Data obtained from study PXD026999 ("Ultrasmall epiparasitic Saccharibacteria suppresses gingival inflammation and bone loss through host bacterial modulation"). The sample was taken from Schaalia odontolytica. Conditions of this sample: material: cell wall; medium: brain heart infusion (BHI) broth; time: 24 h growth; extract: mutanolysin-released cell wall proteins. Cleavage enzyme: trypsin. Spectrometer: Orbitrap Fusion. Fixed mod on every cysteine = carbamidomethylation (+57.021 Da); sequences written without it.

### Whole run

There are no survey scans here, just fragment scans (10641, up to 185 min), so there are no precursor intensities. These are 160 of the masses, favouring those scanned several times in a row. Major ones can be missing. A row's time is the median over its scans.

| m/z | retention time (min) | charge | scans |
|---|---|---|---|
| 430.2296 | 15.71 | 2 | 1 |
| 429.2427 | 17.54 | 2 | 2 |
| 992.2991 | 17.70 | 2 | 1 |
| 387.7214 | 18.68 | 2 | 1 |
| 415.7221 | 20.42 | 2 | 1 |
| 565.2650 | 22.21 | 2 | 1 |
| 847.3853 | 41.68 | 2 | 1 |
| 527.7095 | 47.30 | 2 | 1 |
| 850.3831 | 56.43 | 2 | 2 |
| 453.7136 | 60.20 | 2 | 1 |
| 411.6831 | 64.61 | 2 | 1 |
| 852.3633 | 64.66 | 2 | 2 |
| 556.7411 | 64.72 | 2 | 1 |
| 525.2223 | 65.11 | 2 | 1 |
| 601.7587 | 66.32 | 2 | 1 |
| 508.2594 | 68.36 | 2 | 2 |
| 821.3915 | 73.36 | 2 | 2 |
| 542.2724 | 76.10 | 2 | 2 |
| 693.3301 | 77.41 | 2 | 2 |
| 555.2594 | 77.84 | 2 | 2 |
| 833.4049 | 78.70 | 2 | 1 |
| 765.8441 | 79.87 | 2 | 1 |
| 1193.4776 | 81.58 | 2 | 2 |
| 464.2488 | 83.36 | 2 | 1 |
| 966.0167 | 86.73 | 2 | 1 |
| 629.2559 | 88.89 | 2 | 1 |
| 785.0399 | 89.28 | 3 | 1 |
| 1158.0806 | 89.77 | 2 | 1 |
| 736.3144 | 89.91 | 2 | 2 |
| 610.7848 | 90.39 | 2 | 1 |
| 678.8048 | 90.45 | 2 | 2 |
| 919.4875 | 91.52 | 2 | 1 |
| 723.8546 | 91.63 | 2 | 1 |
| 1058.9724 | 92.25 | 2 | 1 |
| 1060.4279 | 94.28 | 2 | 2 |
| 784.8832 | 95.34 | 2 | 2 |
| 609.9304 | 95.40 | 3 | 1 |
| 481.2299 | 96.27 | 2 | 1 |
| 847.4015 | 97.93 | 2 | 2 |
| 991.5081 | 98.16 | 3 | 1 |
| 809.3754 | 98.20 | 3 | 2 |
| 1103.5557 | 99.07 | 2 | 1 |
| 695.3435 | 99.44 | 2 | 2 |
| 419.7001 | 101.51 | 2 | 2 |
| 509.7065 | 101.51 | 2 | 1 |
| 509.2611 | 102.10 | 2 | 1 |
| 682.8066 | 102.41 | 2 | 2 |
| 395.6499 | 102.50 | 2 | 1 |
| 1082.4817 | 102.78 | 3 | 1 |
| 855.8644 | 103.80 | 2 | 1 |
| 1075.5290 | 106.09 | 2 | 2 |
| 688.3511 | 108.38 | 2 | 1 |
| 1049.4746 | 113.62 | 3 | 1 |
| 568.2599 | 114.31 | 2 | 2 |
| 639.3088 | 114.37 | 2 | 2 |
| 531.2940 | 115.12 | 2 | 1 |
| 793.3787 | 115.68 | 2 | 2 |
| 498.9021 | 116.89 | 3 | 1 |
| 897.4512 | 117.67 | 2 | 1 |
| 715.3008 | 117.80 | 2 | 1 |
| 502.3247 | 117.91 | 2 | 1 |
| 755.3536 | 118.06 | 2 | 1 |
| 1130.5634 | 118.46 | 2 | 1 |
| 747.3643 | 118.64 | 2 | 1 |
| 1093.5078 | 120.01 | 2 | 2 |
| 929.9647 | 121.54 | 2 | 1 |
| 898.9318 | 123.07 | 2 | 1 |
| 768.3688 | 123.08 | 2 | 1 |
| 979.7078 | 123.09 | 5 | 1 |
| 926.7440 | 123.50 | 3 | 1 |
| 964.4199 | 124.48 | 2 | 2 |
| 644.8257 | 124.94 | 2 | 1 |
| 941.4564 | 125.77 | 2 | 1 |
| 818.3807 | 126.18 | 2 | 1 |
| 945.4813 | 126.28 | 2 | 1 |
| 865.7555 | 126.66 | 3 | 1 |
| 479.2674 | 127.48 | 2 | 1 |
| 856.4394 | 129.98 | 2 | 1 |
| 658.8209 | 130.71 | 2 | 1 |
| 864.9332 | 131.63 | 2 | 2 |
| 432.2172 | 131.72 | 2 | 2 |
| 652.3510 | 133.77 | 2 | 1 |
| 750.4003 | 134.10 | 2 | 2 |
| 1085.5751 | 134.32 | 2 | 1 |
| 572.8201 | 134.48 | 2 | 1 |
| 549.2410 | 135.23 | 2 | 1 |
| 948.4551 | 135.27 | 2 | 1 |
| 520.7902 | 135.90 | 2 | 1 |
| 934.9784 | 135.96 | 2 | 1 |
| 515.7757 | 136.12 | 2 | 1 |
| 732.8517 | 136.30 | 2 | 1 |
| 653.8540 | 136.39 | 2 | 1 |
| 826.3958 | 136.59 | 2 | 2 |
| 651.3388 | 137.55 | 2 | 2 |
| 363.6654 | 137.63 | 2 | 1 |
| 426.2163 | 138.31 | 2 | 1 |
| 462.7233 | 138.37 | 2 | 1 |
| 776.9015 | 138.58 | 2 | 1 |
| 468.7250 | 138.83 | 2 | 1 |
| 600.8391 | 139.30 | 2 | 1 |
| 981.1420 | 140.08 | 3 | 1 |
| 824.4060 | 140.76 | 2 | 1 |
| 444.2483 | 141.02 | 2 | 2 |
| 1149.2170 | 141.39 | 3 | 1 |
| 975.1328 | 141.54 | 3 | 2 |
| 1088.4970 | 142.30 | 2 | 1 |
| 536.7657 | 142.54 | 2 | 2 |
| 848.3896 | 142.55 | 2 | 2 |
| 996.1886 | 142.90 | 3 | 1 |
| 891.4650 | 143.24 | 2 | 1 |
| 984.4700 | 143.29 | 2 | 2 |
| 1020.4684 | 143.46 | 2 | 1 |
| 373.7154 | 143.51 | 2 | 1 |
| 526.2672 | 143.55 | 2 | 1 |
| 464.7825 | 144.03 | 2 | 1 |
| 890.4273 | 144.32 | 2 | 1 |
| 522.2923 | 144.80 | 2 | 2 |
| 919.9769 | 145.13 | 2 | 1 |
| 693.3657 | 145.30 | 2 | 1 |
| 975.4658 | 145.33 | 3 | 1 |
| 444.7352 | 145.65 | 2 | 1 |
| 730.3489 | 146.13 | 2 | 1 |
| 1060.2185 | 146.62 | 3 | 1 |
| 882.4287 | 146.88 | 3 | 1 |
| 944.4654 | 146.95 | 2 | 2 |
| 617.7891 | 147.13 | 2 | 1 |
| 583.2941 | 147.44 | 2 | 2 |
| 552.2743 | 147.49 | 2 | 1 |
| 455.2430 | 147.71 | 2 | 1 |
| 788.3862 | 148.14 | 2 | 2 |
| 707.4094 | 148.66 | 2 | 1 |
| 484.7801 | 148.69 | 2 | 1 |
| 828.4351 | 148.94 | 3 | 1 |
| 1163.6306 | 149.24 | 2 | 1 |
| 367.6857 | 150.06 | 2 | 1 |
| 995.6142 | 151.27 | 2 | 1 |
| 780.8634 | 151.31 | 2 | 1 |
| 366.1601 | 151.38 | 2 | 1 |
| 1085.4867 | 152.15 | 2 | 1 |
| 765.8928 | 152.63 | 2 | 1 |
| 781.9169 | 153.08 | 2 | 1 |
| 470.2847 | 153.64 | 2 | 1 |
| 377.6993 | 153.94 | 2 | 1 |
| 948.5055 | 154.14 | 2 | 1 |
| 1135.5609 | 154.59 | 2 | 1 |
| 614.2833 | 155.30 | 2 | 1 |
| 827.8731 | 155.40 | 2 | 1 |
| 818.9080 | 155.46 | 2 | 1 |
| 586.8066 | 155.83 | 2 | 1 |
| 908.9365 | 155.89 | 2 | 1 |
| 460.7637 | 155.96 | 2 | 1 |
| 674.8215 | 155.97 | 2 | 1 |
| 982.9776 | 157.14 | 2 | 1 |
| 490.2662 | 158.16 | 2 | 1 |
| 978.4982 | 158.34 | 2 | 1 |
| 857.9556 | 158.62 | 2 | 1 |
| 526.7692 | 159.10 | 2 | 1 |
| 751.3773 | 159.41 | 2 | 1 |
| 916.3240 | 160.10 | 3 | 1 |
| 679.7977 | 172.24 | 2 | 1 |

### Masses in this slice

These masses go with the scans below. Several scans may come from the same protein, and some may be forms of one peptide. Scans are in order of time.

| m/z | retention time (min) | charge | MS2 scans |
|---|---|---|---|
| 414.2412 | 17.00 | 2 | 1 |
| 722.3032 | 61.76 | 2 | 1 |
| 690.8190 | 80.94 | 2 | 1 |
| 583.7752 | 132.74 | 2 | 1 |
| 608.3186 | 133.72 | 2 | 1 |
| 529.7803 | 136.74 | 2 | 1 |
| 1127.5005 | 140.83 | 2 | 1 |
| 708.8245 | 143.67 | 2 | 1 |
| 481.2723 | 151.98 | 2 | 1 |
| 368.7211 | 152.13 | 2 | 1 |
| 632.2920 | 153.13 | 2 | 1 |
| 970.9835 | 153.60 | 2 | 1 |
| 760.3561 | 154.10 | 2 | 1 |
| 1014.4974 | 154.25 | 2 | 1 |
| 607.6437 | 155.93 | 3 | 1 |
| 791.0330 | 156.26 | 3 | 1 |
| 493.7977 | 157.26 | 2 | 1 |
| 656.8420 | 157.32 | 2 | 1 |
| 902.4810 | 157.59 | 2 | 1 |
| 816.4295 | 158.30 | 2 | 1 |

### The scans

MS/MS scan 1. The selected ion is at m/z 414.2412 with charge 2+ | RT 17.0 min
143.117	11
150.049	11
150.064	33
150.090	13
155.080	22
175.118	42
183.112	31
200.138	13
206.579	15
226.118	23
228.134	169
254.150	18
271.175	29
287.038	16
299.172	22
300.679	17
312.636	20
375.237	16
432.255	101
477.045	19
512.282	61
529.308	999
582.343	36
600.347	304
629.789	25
Assignments:
175.118 → y1 +R
375.237 → y3 +TV
432.255 → y4 +G
529.308 → y5 +P
600.347 → y6 +A
300.679 → y6^2
228.134 → b3 +AGV
299.172 → b4 +A
512.282 → y5-17
582.343 → y6-18
200.138 → a3
271.175 → a4
155.080 → PG internal
226.118 → APG internal
Rank 1: AGVAPGTVR (98%)
Source protein: O-acetylhomoserine aminocarboxypropyltransferase (APY09_04090, A0A0V8RZL9)

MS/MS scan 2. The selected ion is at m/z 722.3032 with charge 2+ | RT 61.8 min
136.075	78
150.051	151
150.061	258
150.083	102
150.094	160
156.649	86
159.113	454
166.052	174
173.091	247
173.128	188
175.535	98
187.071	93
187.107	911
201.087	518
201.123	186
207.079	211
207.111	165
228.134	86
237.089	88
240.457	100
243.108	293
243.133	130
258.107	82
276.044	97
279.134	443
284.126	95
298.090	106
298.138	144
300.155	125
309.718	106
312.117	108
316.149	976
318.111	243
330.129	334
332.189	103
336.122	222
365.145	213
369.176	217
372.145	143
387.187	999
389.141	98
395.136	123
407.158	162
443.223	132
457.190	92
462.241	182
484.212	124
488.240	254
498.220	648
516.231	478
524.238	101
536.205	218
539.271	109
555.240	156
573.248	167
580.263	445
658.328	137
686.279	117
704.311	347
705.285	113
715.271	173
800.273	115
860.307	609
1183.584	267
Assignments:
336.122 → y3 +ADM
187.071 → b2 +EG
300.155 → b3 +L
387.187 → b4 +S
573.248 → b6 +GE
318.111 → y3-18
369.176 → b4-18
555.240 → b6-18
136.075 → immonium Y
Rank 1: EGLSGERDTYADM (95%)
Source protein: F420-dependent NADP oxidoreductase (APY09_01315, A0A0V8S034)

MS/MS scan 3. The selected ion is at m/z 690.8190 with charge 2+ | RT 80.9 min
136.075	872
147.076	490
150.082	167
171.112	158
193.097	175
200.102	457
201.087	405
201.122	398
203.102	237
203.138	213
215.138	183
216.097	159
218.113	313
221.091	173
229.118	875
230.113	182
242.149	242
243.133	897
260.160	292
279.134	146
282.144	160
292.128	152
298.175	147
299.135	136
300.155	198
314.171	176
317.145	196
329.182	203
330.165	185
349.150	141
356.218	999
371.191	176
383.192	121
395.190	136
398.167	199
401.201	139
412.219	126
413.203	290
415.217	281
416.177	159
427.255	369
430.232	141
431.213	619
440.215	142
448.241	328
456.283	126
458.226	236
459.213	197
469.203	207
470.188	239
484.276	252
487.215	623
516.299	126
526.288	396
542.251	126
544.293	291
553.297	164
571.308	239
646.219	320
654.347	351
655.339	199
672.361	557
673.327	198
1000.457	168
Assignments:
218.113 → y2 +QA
229.118 → b2 +VE
1000.457 → b11
200.102 → y2-18
201.087 → y2-17
201.122 → a2
136.075 → immonium Y
Rank 1: VEVTAEDAGAGYQA (60%)
Source protein: Peptidase M20 dimerisation domain-containing protein (APY09_07005, A0A0V8RT90), if the peptide is right

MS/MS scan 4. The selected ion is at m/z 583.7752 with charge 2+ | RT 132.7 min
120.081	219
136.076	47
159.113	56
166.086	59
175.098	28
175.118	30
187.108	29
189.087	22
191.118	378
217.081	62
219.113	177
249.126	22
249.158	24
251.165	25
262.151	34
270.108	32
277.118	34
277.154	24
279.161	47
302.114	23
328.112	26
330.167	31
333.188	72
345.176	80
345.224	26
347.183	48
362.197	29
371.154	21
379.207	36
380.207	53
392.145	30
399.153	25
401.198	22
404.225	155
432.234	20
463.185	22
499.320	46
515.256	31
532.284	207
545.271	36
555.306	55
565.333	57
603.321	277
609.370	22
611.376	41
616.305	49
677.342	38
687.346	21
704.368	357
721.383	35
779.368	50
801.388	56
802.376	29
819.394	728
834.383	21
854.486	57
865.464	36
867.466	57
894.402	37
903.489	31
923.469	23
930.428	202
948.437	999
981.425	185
Assignments:
175.118 → y1 +R
262.151 → y2 +S
333.188 → y3 +A
404.225 → y4 +A
532.284 → y5 +Q
603.321 → y6 +A
704.368 → y7 +T
819.394 → y8 +D
948.437 → y9 +E
219.113 → b2 +AF
463.185 → b4 +ED
515.256 → y5-17
687.346 → y7-17
801.388 → y8-18
401.198 → y8-18^2
930.428 → y9-18
191.118 → a2
189.087 → DT-28 internal
217.081 → DT internal
249.126 → FE-28 internal
277.118 → FE internal
392.145 → FED internal
120.081 → immonium F
Rank 1: AFEDTAQAASR (99%)
Source protein: O-acetylhomoserine aminocarboxypropyltransferase (APY09_04090, A0A0V8RZL9)

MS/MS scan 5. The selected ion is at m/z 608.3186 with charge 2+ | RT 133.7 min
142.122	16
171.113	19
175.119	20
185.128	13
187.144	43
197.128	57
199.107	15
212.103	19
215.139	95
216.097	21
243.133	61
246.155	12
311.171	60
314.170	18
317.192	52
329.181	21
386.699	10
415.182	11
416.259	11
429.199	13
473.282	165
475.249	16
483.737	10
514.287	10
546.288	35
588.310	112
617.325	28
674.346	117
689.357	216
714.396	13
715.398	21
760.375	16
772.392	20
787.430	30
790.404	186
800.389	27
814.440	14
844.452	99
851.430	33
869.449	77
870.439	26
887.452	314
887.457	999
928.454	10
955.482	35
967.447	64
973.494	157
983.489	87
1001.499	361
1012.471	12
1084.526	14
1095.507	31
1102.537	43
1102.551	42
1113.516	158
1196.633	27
Assignments:
175.119 → y1 +R
246.155 → y2 +A
317.192 → y3 +A
416.259 → y4 +V
473.282 → y5 +G
588.310 → y6 +D
689.357 → y7 +T
790.404 → y8 +T
887.457 → y9 +P
1001.499 → y10 +N
1102.551 → y11 +T
215.139 → b2 +LT
329.181 → b3 +N
772.392 → y8-18
386.699 → y8-18^2
869.449 → y9-18
870.439 → y9-17
983.489 → y10-18
197.128 → b2-18
311.171 → b3-18
187.144 → a2
171.113 → VA internal
199.107 → PT internal
212.103 → NP internal
216.097 → TN internal
415.182 → PTTD internal
Rank 1: LTNPTTDGVAAR (99%)
Source protein: O-acetylhomoserine aminocarboxypropyltransferase (APY09_04090, A0A0V8RZL9)

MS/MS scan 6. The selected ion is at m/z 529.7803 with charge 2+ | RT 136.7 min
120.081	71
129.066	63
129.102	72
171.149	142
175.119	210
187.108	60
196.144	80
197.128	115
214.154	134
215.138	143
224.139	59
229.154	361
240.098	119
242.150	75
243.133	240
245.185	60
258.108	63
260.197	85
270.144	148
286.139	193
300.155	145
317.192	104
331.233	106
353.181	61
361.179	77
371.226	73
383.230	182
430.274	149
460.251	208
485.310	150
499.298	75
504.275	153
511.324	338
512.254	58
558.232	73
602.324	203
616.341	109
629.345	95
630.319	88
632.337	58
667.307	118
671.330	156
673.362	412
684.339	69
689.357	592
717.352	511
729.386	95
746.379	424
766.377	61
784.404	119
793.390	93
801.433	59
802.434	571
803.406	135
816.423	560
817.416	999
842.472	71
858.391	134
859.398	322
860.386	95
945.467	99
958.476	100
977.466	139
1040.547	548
Assignments:
175.119 → y1 +R
317.192 → y3 +AA
430.274 → y4 +I
602.324 → y6 +GD
689.357 → y7 +S
746.379 → y8 +G
817.416 → y9 +A
242.150 → b2 +QL
224.139 → b2-18
353.181 → b4-17
214.154 → a2
286.139 → GDI internal
300.155 → DIA internal
Rank 1: QLAGSGDIAAR (90%)
Source protein: Peptidase M20 dimerisation domain-containing protein (APY09_07005, A0A0V8RT90)

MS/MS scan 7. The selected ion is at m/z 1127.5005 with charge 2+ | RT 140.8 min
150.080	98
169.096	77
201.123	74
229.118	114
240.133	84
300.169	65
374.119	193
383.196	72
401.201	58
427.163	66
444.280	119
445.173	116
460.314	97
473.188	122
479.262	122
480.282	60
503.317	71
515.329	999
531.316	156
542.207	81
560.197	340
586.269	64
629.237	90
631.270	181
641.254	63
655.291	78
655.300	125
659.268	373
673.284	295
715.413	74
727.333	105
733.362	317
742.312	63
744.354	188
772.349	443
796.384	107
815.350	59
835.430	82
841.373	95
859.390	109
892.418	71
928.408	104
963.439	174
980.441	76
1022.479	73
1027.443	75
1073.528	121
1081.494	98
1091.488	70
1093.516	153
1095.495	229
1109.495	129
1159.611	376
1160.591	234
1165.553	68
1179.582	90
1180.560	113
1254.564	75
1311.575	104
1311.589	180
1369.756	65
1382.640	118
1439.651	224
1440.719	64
Assignments:
444.280 → y4
531.316 → y5 +S
892.418 → y8 +DMD
963.439 → y9 +A
1091.488 → y10 +Q
1254.564 → y11 +Y
1311.589 → y12 +G
1382.640 → y13 +A
1439.651 → y14 +G
229.118 → b2 +VE
744.354 → b7
201.123 → a2
Rank 1: VEVTAEDAGAGYQADMDSPVTK (90%)
Source protein: Peptidase M20 dimerisation domain-containing protein (APY09_07005, A0A0V8RT90)

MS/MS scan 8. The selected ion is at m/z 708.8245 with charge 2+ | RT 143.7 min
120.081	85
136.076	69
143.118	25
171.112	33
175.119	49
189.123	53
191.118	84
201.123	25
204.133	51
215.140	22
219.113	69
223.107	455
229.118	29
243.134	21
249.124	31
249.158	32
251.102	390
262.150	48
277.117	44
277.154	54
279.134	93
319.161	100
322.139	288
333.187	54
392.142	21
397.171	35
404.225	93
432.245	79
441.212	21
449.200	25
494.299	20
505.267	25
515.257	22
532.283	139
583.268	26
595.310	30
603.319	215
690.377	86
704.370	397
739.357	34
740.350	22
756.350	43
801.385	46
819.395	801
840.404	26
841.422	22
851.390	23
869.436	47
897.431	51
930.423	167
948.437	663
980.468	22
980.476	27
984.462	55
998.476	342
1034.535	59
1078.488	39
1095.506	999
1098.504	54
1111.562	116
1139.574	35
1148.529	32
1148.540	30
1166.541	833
Against scan 4, the neutral mass is about 250.10 Da heavier. Shared peaks include scan 4's y2, y3, y4, y5, y6, y7, y8 and y9.
Assignments:
175.119 → y1 +R
262.150 → y2 +S
333.187 → y3 +A
404.225 → y4 +A
532.283 → y5 +Q
603.319 → y6 +A
704.370 → y7 +T
819.395 → y8 +D
948.437 → y9 +E
1095.506 → y10 +F
1166.541 → y11 +A
251.102 → b2 +SY
322.139 → b3 +A
515.257 → y5-17
801.385 → y8-18
930.423 → y9-18
1078.488 → y10-17
1148.529 → y11-18
223.107 → a2
191.118 → AF-28 internal
219.113 → AF internal
249.124 → FE-28 internal
277.117 → FE internal
392.142 → FED internal
120.081 → immonium F
136.076 → immonium Y
Rank 1: SYAFEDTAQAASR (99%)
Source protein: O-acetylhomoserine aminocarboxypropyltransferase (APY09_04090, A0A0V8RZL9)

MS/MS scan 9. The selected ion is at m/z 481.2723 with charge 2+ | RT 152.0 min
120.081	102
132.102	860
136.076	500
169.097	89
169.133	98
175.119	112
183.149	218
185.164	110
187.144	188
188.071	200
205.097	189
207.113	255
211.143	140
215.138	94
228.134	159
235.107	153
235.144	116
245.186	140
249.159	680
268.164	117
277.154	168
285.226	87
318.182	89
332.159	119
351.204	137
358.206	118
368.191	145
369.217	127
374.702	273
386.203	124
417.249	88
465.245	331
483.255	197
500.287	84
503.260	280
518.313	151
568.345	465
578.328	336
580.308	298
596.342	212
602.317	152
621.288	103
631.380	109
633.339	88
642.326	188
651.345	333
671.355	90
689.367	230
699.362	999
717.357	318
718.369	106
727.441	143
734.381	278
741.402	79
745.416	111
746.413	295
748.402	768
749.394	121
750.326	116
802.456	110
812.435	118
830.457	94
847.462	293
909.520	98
Assignments:
132.102 → y1 +L
245.186 → y2 +L
727.441 → y8
235.107 → b2 +YA
332.159 → b3 +P
717.357 → b8
642.326 → b7-18
812.435 → b9-18
207.113 → a2
689.367 → a8
228.134 → GGL internal
268.164 → PLG internal
483.255 → PLGTGG internal
136.076 → immonium Y
Rank 1: YAPLGTGGLL (55%)
Source protein: O-acetylhomoserine aminocarboxypropyltransferase (APY09_04090, A0A0V8RZL9), if the peptide is right

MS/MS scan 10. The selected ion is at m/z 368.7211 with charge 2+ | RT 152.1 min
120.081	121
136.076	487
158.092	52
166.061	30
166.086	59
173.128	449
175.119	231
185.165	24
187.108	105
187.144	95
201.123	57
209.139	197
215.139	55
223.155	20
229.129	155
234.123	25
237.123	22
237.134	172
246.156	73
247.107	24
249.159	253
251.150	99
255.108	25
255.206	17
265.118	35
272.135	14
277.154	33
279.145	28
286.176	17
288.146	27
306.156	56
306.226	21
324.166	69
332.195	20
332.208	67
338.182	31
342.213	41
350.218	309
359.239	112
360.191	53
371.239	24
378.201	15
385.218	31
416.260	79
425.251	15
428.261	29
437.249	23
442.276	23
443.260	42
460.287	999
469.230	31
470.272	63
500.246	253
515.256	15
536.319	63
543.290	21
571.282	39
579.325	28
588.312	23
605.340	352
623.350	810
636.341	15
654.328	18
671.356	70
Assignments:
187.108 → y2 +PA
324.166 → y3 +H
437.249 → y4 +I
536.319 → y5 +V
201.123 → b2 +SL
306.156 → y3-18
173.128 → a2
Rank 1: SLVIHPA (45%); LSVIHPA (10%)
The order of two neighbouring residues is in doubt.
Source protein: O-acetylhomoserine aminocarboxypropyltransferase (APY09_04090, A0A0V8RZL9), if the peptide is right

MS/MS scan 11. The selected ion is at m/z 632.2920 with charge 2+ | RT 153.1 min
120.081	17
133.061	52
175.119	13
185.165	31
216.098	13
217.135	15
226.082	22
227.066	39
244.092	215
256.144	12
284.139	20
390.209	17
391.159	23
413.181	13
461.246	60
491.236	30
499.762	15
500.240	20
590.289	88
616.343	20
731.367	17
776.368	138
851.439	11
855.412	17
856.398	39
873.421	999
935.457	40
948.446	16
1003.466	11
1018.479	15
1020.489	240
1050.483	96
Assignments:
175.119 → y1 +R
390.209 → y3 +TN
461.246 → y4 +A
590.289 → y5 +E
776.368 → y6 +W
873.421 → y7 +P
1020.489 → y8 +F
244.092 → b2 +DQ
391.159 → b3 +F
855.412 → y7-18
856.398 → y7-17
1003.466 → y8-17
226.082 → b2-18
227.066 → b2-17
216.098 → a2
256.144 → PW-28 internal
284.139 → PW internal
413.181 → PWE internal
120.081 → immonium F
Rank 1: DQFPWEATNR (99%)
Source protein: S-adenosylmethionine synthase (metK, A0A0V8RR22)

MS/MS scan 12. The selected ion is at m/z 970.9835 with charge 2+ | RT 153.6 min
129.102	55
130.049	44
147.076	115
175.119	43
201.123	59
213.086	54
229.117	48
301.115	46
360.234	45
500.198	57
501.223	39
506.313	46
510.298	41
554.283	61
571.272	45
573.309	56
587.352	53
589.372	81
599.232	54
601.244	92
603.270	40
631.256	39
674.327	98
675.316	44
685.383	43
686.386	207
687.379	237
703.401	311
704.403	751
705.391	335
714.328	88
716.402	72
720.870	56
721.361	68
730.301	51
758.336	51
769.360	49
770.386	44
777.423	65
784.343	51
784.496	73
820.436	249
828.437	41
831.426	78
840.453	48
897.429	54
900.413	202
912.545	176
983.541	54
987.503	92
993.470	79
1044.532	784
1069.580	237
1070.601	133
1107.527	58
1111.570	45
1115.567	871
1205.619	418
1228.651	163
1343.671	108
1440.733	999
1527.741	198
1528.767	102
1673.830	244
Assignments:
175.119 → y1 +R
587.352 → y5
716.402 → y6 +E
831.426 → y7 +D
987.503 → y9 +GV
1044.532 → y10 +G
1115.567 → y11 +A
1228.651 → y12 +I
1343.671 → y13 +D
1440.733 → y14 +P
720.870 → y14^2
1527.741 → y15 +S
229.117 → b2 +LD
501.223 → b5 +GQS
897.429 → b9
993.470 → b11-18
201.123 → a2
213.086 → PD internal
301.115 → DGQ internal
Rank 1: LDGQSPDIAGGVDEALEVR (99%)
Source protein: S-adenosylmethionine synthase (metK, A0A0V8RR22)

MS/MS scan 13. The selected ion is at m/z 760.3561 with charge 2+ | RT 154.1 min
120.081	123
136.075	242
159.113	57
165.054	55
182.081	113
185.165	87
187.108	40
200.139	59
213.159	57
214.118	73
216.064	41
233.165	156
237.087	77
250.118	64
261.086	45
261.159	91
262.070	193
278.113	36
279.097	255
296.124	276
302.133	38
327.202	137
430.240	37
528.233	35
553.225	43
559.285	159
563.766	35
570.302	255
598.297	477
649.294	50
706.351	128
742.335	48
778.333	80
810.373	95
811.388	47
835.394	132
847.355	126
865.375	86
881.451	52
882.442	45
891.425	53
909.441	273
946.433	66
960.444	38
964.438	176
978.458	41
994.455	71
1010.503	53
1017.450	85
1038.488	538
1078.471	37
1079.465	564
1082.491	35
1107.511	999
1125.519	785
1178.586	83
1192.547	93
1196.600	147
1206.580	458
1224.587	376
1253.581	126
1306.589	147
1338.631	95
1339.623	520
Assignments:
182.081 → y1 +Y
296.124 → y2 +N
261.159 → b2 +FL
598.297 → b5 +EAH
810.373 → b7 +PD
909.441 → b8 +V
1038.488 → b9 +E
1125.519 → b10 +S
1224.587 → b11 +V
1338.631 → b12 +N
278.113 → y2-18
279.097 → y2-17
1107.511 → b10-18
1206.580 → b11-18
233.165 → a2
570.302 → a5
881.451 → a8
1196.600 → a11
159.113 → SV-28 internal
187.108 → SV internal
214.118 → VN internal
528.233 → PDVES internal
120.081 → immonium F
136.075 → immonium Y
Rank 1: FLEAHPDVESVNY (99%)
Source protein: O-acetylhomoserine aminocarboxypropyltransferase (APY09_04090, A0A0V8RZL9)

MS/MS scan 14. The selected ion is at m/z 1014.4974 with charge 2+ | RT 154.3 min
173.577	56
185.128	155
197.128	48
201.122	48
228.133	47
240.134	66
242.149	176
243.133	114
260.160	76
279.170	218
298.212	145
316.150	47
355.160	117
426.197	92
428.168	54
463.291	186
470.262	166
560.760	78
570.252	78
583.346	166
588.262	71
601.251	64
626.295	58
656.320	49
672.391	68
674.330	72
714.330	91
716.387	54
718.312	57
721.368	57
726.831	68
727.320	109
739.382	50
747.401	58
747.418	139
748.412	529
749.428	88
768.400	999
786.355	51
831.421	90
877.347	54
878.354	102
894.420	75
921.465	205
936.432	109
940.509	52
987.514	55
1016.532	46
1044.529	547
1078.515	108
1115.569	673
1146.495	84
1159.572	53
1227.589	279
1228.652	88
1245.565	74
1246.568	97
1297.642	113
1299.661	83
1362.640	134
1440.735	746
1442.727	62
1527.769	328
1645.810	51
Relative to scan 12, this peptide measures about 87.03 Da heavier. The peaks in common include scan 12's y6, y7, y9, y10, y11, y12, y14 and y15. Moved by the same mass: scan 12's b2 to 316.150 (b3 here), b5 to 588.262 (b6 here).
Assignments:
716.387 → y6
831.421 → y7 +D
987.514 → y9 +GV
1044.529 → y10 +G
1115.569 → y11 +A
1228.652 → y12 +I
1440.735 → y14 +PD
1527.769 → y15 +S
201.122 → b2 +SL
316.150 → b3 +D
588.262 → b6 +GQS
355.160 → b4-18
570.252 → b6-18
242.149 → IAG internal
Rank 1: SLDGQSPDIAGGVDEALEVR (99%)
Source protein: S-adenosylmethionine synthase (metK, A0A0V8RR22)

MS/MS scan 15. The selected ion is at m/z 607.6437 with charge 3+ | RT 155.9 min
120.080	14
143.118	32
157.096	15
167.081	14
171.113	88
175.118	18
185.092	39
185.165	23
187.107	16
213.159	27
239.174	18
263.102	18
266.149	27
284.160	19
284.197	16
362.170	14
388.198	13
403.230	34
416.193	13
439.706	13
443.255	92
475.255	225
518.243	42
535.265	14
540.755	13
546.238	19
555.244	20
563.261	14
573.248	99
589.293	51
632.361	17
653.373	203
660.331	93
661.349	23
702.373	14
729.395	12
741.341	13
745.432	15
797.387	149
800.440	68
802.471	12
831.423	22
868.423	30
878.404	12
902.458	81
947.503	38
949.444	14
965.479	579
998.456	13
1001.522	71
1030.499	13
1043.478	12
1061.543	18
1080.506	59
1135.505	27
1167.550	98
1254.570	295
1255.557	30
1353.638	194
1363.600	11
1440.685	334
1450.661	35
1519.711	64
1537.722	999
Assignments:
175.118 → y1 +R
403.230 → y3 +VE
589.293 → y5 +AD
660.331 → y6 +A
797.387 → y7 +H
868.423 → y8 +A
965.479 → y9 +P
1080.506 → y10 +D
540.755 → y10^2
1254.570 → y12 +SS
1353.638 → y13 +V
1537.722 → y15 +PS
171.113 → b2 +VA
284.197 → b3 +I
1519.711 → y15-18
143.118 → a2
157.096 → PS-28 internal
167.081 → PS-18 internal
185.092 → PS internal
187.107 → SV internal
266.149 → PSV-18 internal
284.160 → PSV internal
563.261 → PAHAAD internal
573.248 → PSVSSD internal
Rank 1: VAIPSVSSDPAHAADVER (99%)
Source protein: Peptidase M20 dimerisation domain-containing protein (APY09_07005, A0A0V8RT90)

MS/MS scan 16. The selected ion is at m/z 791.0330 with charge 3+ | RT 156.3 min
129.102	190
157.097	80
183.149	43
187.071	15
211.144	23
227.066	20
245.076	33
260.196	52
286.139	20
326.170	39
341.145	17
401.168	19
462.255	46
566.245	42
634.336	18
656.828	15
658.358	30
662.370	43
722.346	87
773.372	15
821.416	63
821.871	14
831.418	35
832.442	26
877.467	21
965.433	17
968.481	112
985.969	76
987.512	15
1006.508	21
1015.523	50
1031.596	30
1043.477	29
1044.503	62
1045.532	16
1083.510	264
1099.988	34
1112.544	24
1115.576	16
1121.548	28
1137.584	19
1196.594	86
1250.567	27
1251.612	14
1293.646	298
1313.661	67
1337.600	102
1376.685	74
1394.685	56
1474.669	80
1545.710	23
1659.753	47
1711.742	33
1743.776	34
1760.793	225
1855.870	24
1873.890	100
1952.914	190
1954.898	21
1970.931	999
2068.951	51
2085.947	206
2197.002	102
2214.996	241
Assignments:
260.196 → y2 +LK
462.255 → y4 +SD
662.370 → y6 +SI
877.467 → y8 +SQ
1006.508 → y9 +E
1121.548 → y10 +D
1337.600 → y12 +SE
1474.669 → y13 +H
1545.710 → y14 +A
1659.753 → y15 +N
1760.793 → y16 +T
1873.890 → y17 +L
1970.931 → y18 +P
985.969 → y18^2
2085.947 → y19 +D
1043.477 → y19^2
2214.996 → y20 +E
157.097 → b2 +GV
286.139 → b3 +E
401.168 → b4 +D
1250.567 → b12
821.871 → y15-17^2
1743.776 → y16-17
1855.870 → y17-18
1952.914 → y18-18
2068.951 → y19-17
2197.002 → y20-18
129.102 → a2
183.149 → PL-28 internal
211.144 → PL internal
227.066 → ED-18 internal
245.076 → ED internal
326.170 → DPL internal
Rank 1: GVEDPLTNAHSEDESQSISDLK (99%)
Source protein: Peptidase M20 dimerisation domain-containing protein (APY09_07005, A0A0V8RT90)

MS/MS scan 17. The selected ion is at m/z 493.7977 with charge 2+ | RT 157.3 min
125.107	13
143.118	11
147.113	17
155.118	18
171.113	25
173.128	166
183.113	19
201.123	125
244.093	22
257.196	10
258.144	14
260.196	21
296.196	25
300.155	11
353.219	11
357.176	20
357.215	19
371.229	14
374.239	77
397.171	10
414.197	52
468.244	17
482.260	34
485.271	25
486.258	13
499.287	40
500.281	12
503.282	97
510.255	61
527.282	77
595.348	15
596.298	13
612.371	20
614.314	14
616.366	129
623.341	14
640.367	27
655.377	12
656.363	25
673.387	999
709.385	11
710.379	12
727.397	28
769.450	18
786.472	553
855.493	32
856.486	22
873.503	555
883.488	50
Assignments:
147.113 → y1 +K
260.196 → y2 +I
374.239 → y3 +N
503.282 → y4 +E
616.366 → y5 +L
673.387 → y6 +G
786.472 → y7 +I
873.503 → y8 +S
201.123 → b2 +LS
371.229 → b4 +IG
727.397 → b7 +LEN
357.215 → y3-17
485.271 → y4-18
486.258 → y4-17
655.377 → y6-18
656.363 → y6-17
769.450 → y7-17
855.493 → y8-18
183.113 → b2-18
296.196 → b3-18
353.219 → b4-18
595.348 → b6-18
709.385 → b7-18
173.128 → a2
143.118 → IG-28 internal
171.113 → IG internal
244.093 → EN internal
258.144 → SIG internal
300.155 → GLE internal
357.176 → LEN internal
414.197 → GLEN internal
Rank 1: LSIGLENIK (99%)
Source protein: O-acetylhomoserine aminocarboxypropyltransferase (APY09_04090, A0A0V8RZL9)

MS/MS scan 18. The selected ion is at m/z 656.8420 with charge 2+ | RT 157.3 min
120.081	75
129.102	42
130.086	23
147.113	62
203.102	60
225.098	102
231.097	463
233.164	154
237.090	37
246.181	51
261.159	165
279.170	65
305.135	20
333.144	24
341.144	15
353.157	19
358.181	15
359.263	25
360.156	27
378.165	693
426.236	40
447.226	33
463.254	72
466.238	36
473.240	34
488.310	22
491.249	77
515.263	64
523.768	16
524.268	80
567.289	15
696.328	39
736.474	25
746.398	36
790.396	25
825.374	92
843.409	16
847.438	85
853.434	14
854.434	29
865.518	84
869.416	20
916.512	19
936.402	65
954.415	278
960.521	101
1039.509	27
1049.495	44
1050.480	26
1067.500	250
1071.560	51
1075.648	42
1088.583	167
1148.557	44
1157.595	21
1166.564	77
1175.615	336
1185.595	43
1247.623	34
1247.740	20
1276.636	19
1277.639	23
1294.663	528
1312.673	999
Assignments:
147.113 → y1 +K
246.181 → y2 +V
359.263 → y3 +L
488.310 → y4 +E
746.398 → y6 +EE
847.438 → y7 +T
960.521 → y8 +L
1088.583 → y9 +Q
1175.615 → y10 +S
225.098 → b2 +HS
353.157 → b3 +Q
466.238 → b4 +L
567.289 → b5 +T
696.328 → b6 +E
825.374 → b7 +E
954.415 → b8 +E
1067.500 → b9 +L
1166.564 → b10 +V
129.102 → y1-18
130.086 → y1-17
1071.560 → y9-17
1157.595 → y10-18
936.402 → b8-18
1049.495 → b9-18
1050.480 → b9-17
1148.557 → b10-18
1039.509 → a9
1312.673 → parent
Rank 1: HSQLTEEELVK (99%)
Source protein: O-acetylhomoserine aminocarboxypropyltransferase (APY09_04090, A0A0V8RZL9)

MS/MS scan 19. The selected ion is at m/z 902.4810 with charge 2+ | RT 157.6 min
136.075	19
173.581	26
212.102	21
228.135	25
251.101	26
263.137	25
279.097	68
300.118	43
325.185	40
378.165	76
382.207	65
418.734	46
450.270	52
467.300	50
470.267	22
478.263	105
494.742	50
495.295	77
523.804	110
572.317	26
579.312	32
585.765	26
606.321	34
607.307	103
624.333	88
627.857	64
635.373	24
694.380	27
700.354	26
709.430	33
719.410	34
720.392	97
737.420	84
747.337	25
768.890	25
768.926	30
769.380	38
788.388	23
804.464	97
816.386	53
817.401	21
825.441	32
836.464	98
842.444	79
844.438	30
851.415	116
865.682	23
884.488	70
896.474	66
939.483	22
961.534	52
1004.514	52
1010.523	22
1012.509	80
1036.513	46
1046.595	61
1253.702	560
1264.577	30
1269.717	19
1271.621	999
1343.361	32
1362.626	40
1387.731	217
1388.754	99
Assignments: -
Rank 1: unidentified

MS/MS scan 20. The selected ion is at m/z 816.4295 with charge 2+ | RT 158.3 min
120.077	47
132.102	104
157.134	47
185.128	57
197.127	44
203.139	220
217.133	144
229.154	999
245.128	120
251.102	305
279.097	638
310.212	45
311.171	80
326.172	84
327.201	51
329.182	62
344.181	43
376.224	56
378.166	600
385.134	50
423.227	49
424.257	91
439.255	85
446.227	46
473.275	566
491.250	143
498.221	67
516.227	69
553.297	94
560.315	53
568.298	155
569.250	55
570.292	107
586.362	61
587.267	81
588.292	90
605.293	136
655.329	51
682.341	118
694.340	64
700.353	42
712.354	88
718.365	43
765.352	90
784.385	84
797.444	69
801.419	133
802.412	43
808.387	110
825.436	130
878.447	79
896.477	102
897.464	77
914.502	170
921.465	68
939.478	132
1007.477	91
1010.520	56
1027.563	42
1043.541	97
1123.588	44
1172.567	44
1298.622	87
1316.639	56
Assignments:
132.102 → y1 +L
203.139 → y2 +A
718.365 → y7
1027.563 → y10 +PVI
279.097 → b2 +DY
378.166 → b3 +V
491.250 → b4 +I
605.293 → b5 +N
801.419 → b7 +PV
914.502 → b8 +I
1043.541 → b9 +E
1316.639 → b12 +ESG
185.128 → y2-18
700.353 → y7-18
784.385 → b7-17
897.464 → b8-17
1298.622 → b12-18
251.102 → a2
310.212 → PVI internal
311.171 → NPV internal
327.201 → VIN internal
329.182 → SGLA internal
376.224 → YVI internal
424.257 → VINP internal
439.255 → PVIE internal
568.298 → PVIEE internal
655.329 → PVIEES internal
Rank 1: DYVINPVIEESGLAL (99%)
Source protein: S-adenosylmethionine synthase (metK, A0A0V8RR22)

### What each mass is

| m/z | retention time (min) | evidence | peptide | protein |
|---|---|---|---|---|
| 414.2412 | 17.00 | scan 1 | AGVAPGTVR | O-acetylhomoserine aminocarboxypropyltransferase (A0A0V8RZL9) |
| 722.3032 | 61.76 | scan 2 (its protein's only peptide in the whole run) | EGLSGERDTYADM | F420-dependent NADP oxidoreductase (A0A0V8S034) (rests on one peptide) |
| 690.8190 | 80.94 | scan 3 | VEVTAEDAGAGYQA (uncertain) | Peptidase M20 dimerisation domain-containing protein (A0A0V8RT90), if the peptide is right |
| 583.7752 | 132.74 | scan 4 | AFEDTAQAASR | O-acetylhomoserine aminocarboxypropyltransferase (A0A0V8RZL9) |
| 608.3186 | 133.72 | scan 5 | LTNPTTDGVAAR | O-acetylhomoserine aminocarboxypropyltransferase (A0A0V8RZL9) |
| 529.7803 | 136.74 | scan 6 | QLAGSGDIAAR | Peptidase M20 dimerisation domain-containing protein (A0A0V8RT90) |
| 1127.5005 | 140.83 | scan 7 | VEVTAEDAGAGYQADMDSPVTK | Peptidase M20 dimerisation domain-containing protein (A0A0V8RT90) |
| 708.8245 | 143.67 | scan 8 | SYAFEDTAQAASR | O-acetylhomoserine aminocarboxypropyltransferase (A0A0V8RZL9) |
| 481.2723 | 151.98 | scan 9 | YAPLGTGGLL (uncertain) | O-acetylhomoserine aminocarboxypropyltransferase (A0A0V8RZL9), if the peptide is right |
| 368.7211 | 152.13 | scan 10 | SLVIHPA (only a guess) | O-acetylhomoserine aminocarboxypropyltransferase (A0A0V8RZL9), if the peptide is right |
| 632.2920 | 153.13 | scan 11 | DQFPWEATNR | metK |
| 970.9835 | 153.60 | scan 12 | LDGQSPDIAGGVDEALEVR | metK |
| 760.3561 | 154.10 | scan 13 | FLEAHPDVESVNY | O-acetylhomoserine aminocarboxypropyltransferase (A0A0V8RZL9) |
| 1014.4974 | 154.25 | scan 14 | SLDGQSPDIAGGVDEALEVR | metK |
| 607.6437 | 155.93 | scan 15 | VAIPSVSSDPAHAADVER | Peptidase M20 dimerisation domain-containing protein (A0A0V8RT90) |
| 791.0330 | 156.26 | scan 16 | GVEDPLTNAHSEDESQSISDLK | Peptidase M20 dimerisation domain-containing protein (A0A0V8RT90) |
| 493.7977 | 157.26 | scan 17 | LSIGLENIK | O-acetylhomoserine aminocarboxypropyltransferase (A0A0V8RZL9) |
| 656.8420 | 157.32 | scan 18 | HSQLTEEELVK | O-acetylhomoserine aminocarboxypropyltransferase (A0A0V8RZL9) |
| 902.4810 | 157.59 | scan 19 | unlabelled | - |
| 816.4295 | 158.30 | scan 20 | DYVINPVIEESGLAL | metK |

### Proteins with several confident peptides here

- Scans 1, 4, 5, 8, 13, 17 and 18: 7 peptides of O-acetylhomoserine aminocarboxypropyltransferase (APY09_04090, A0A0V8RZL9). These scans cover residues 35-47, 60-71, 317-329 and 395-423 of its 441 residues. Scans 9 and 10 may belong here too.
- Scans 6, 7, 15 and 16: 4 peptides of Peptidase M20 dimerisation domain-containing protein (APY09_07005, A0A0V8RT90). These scans cover residues 20-37, 272-282, 345-366 and 408-429 of its 445 residues. Scan 3 may belong here too.
- Scans 11, 12, 14 and 20: 4 peptides of S-adenosylmethionine synthase (metK, A0A0V8RR22). These scans cover residues 95-114, 215-229 and 377-386 of its 395 residues.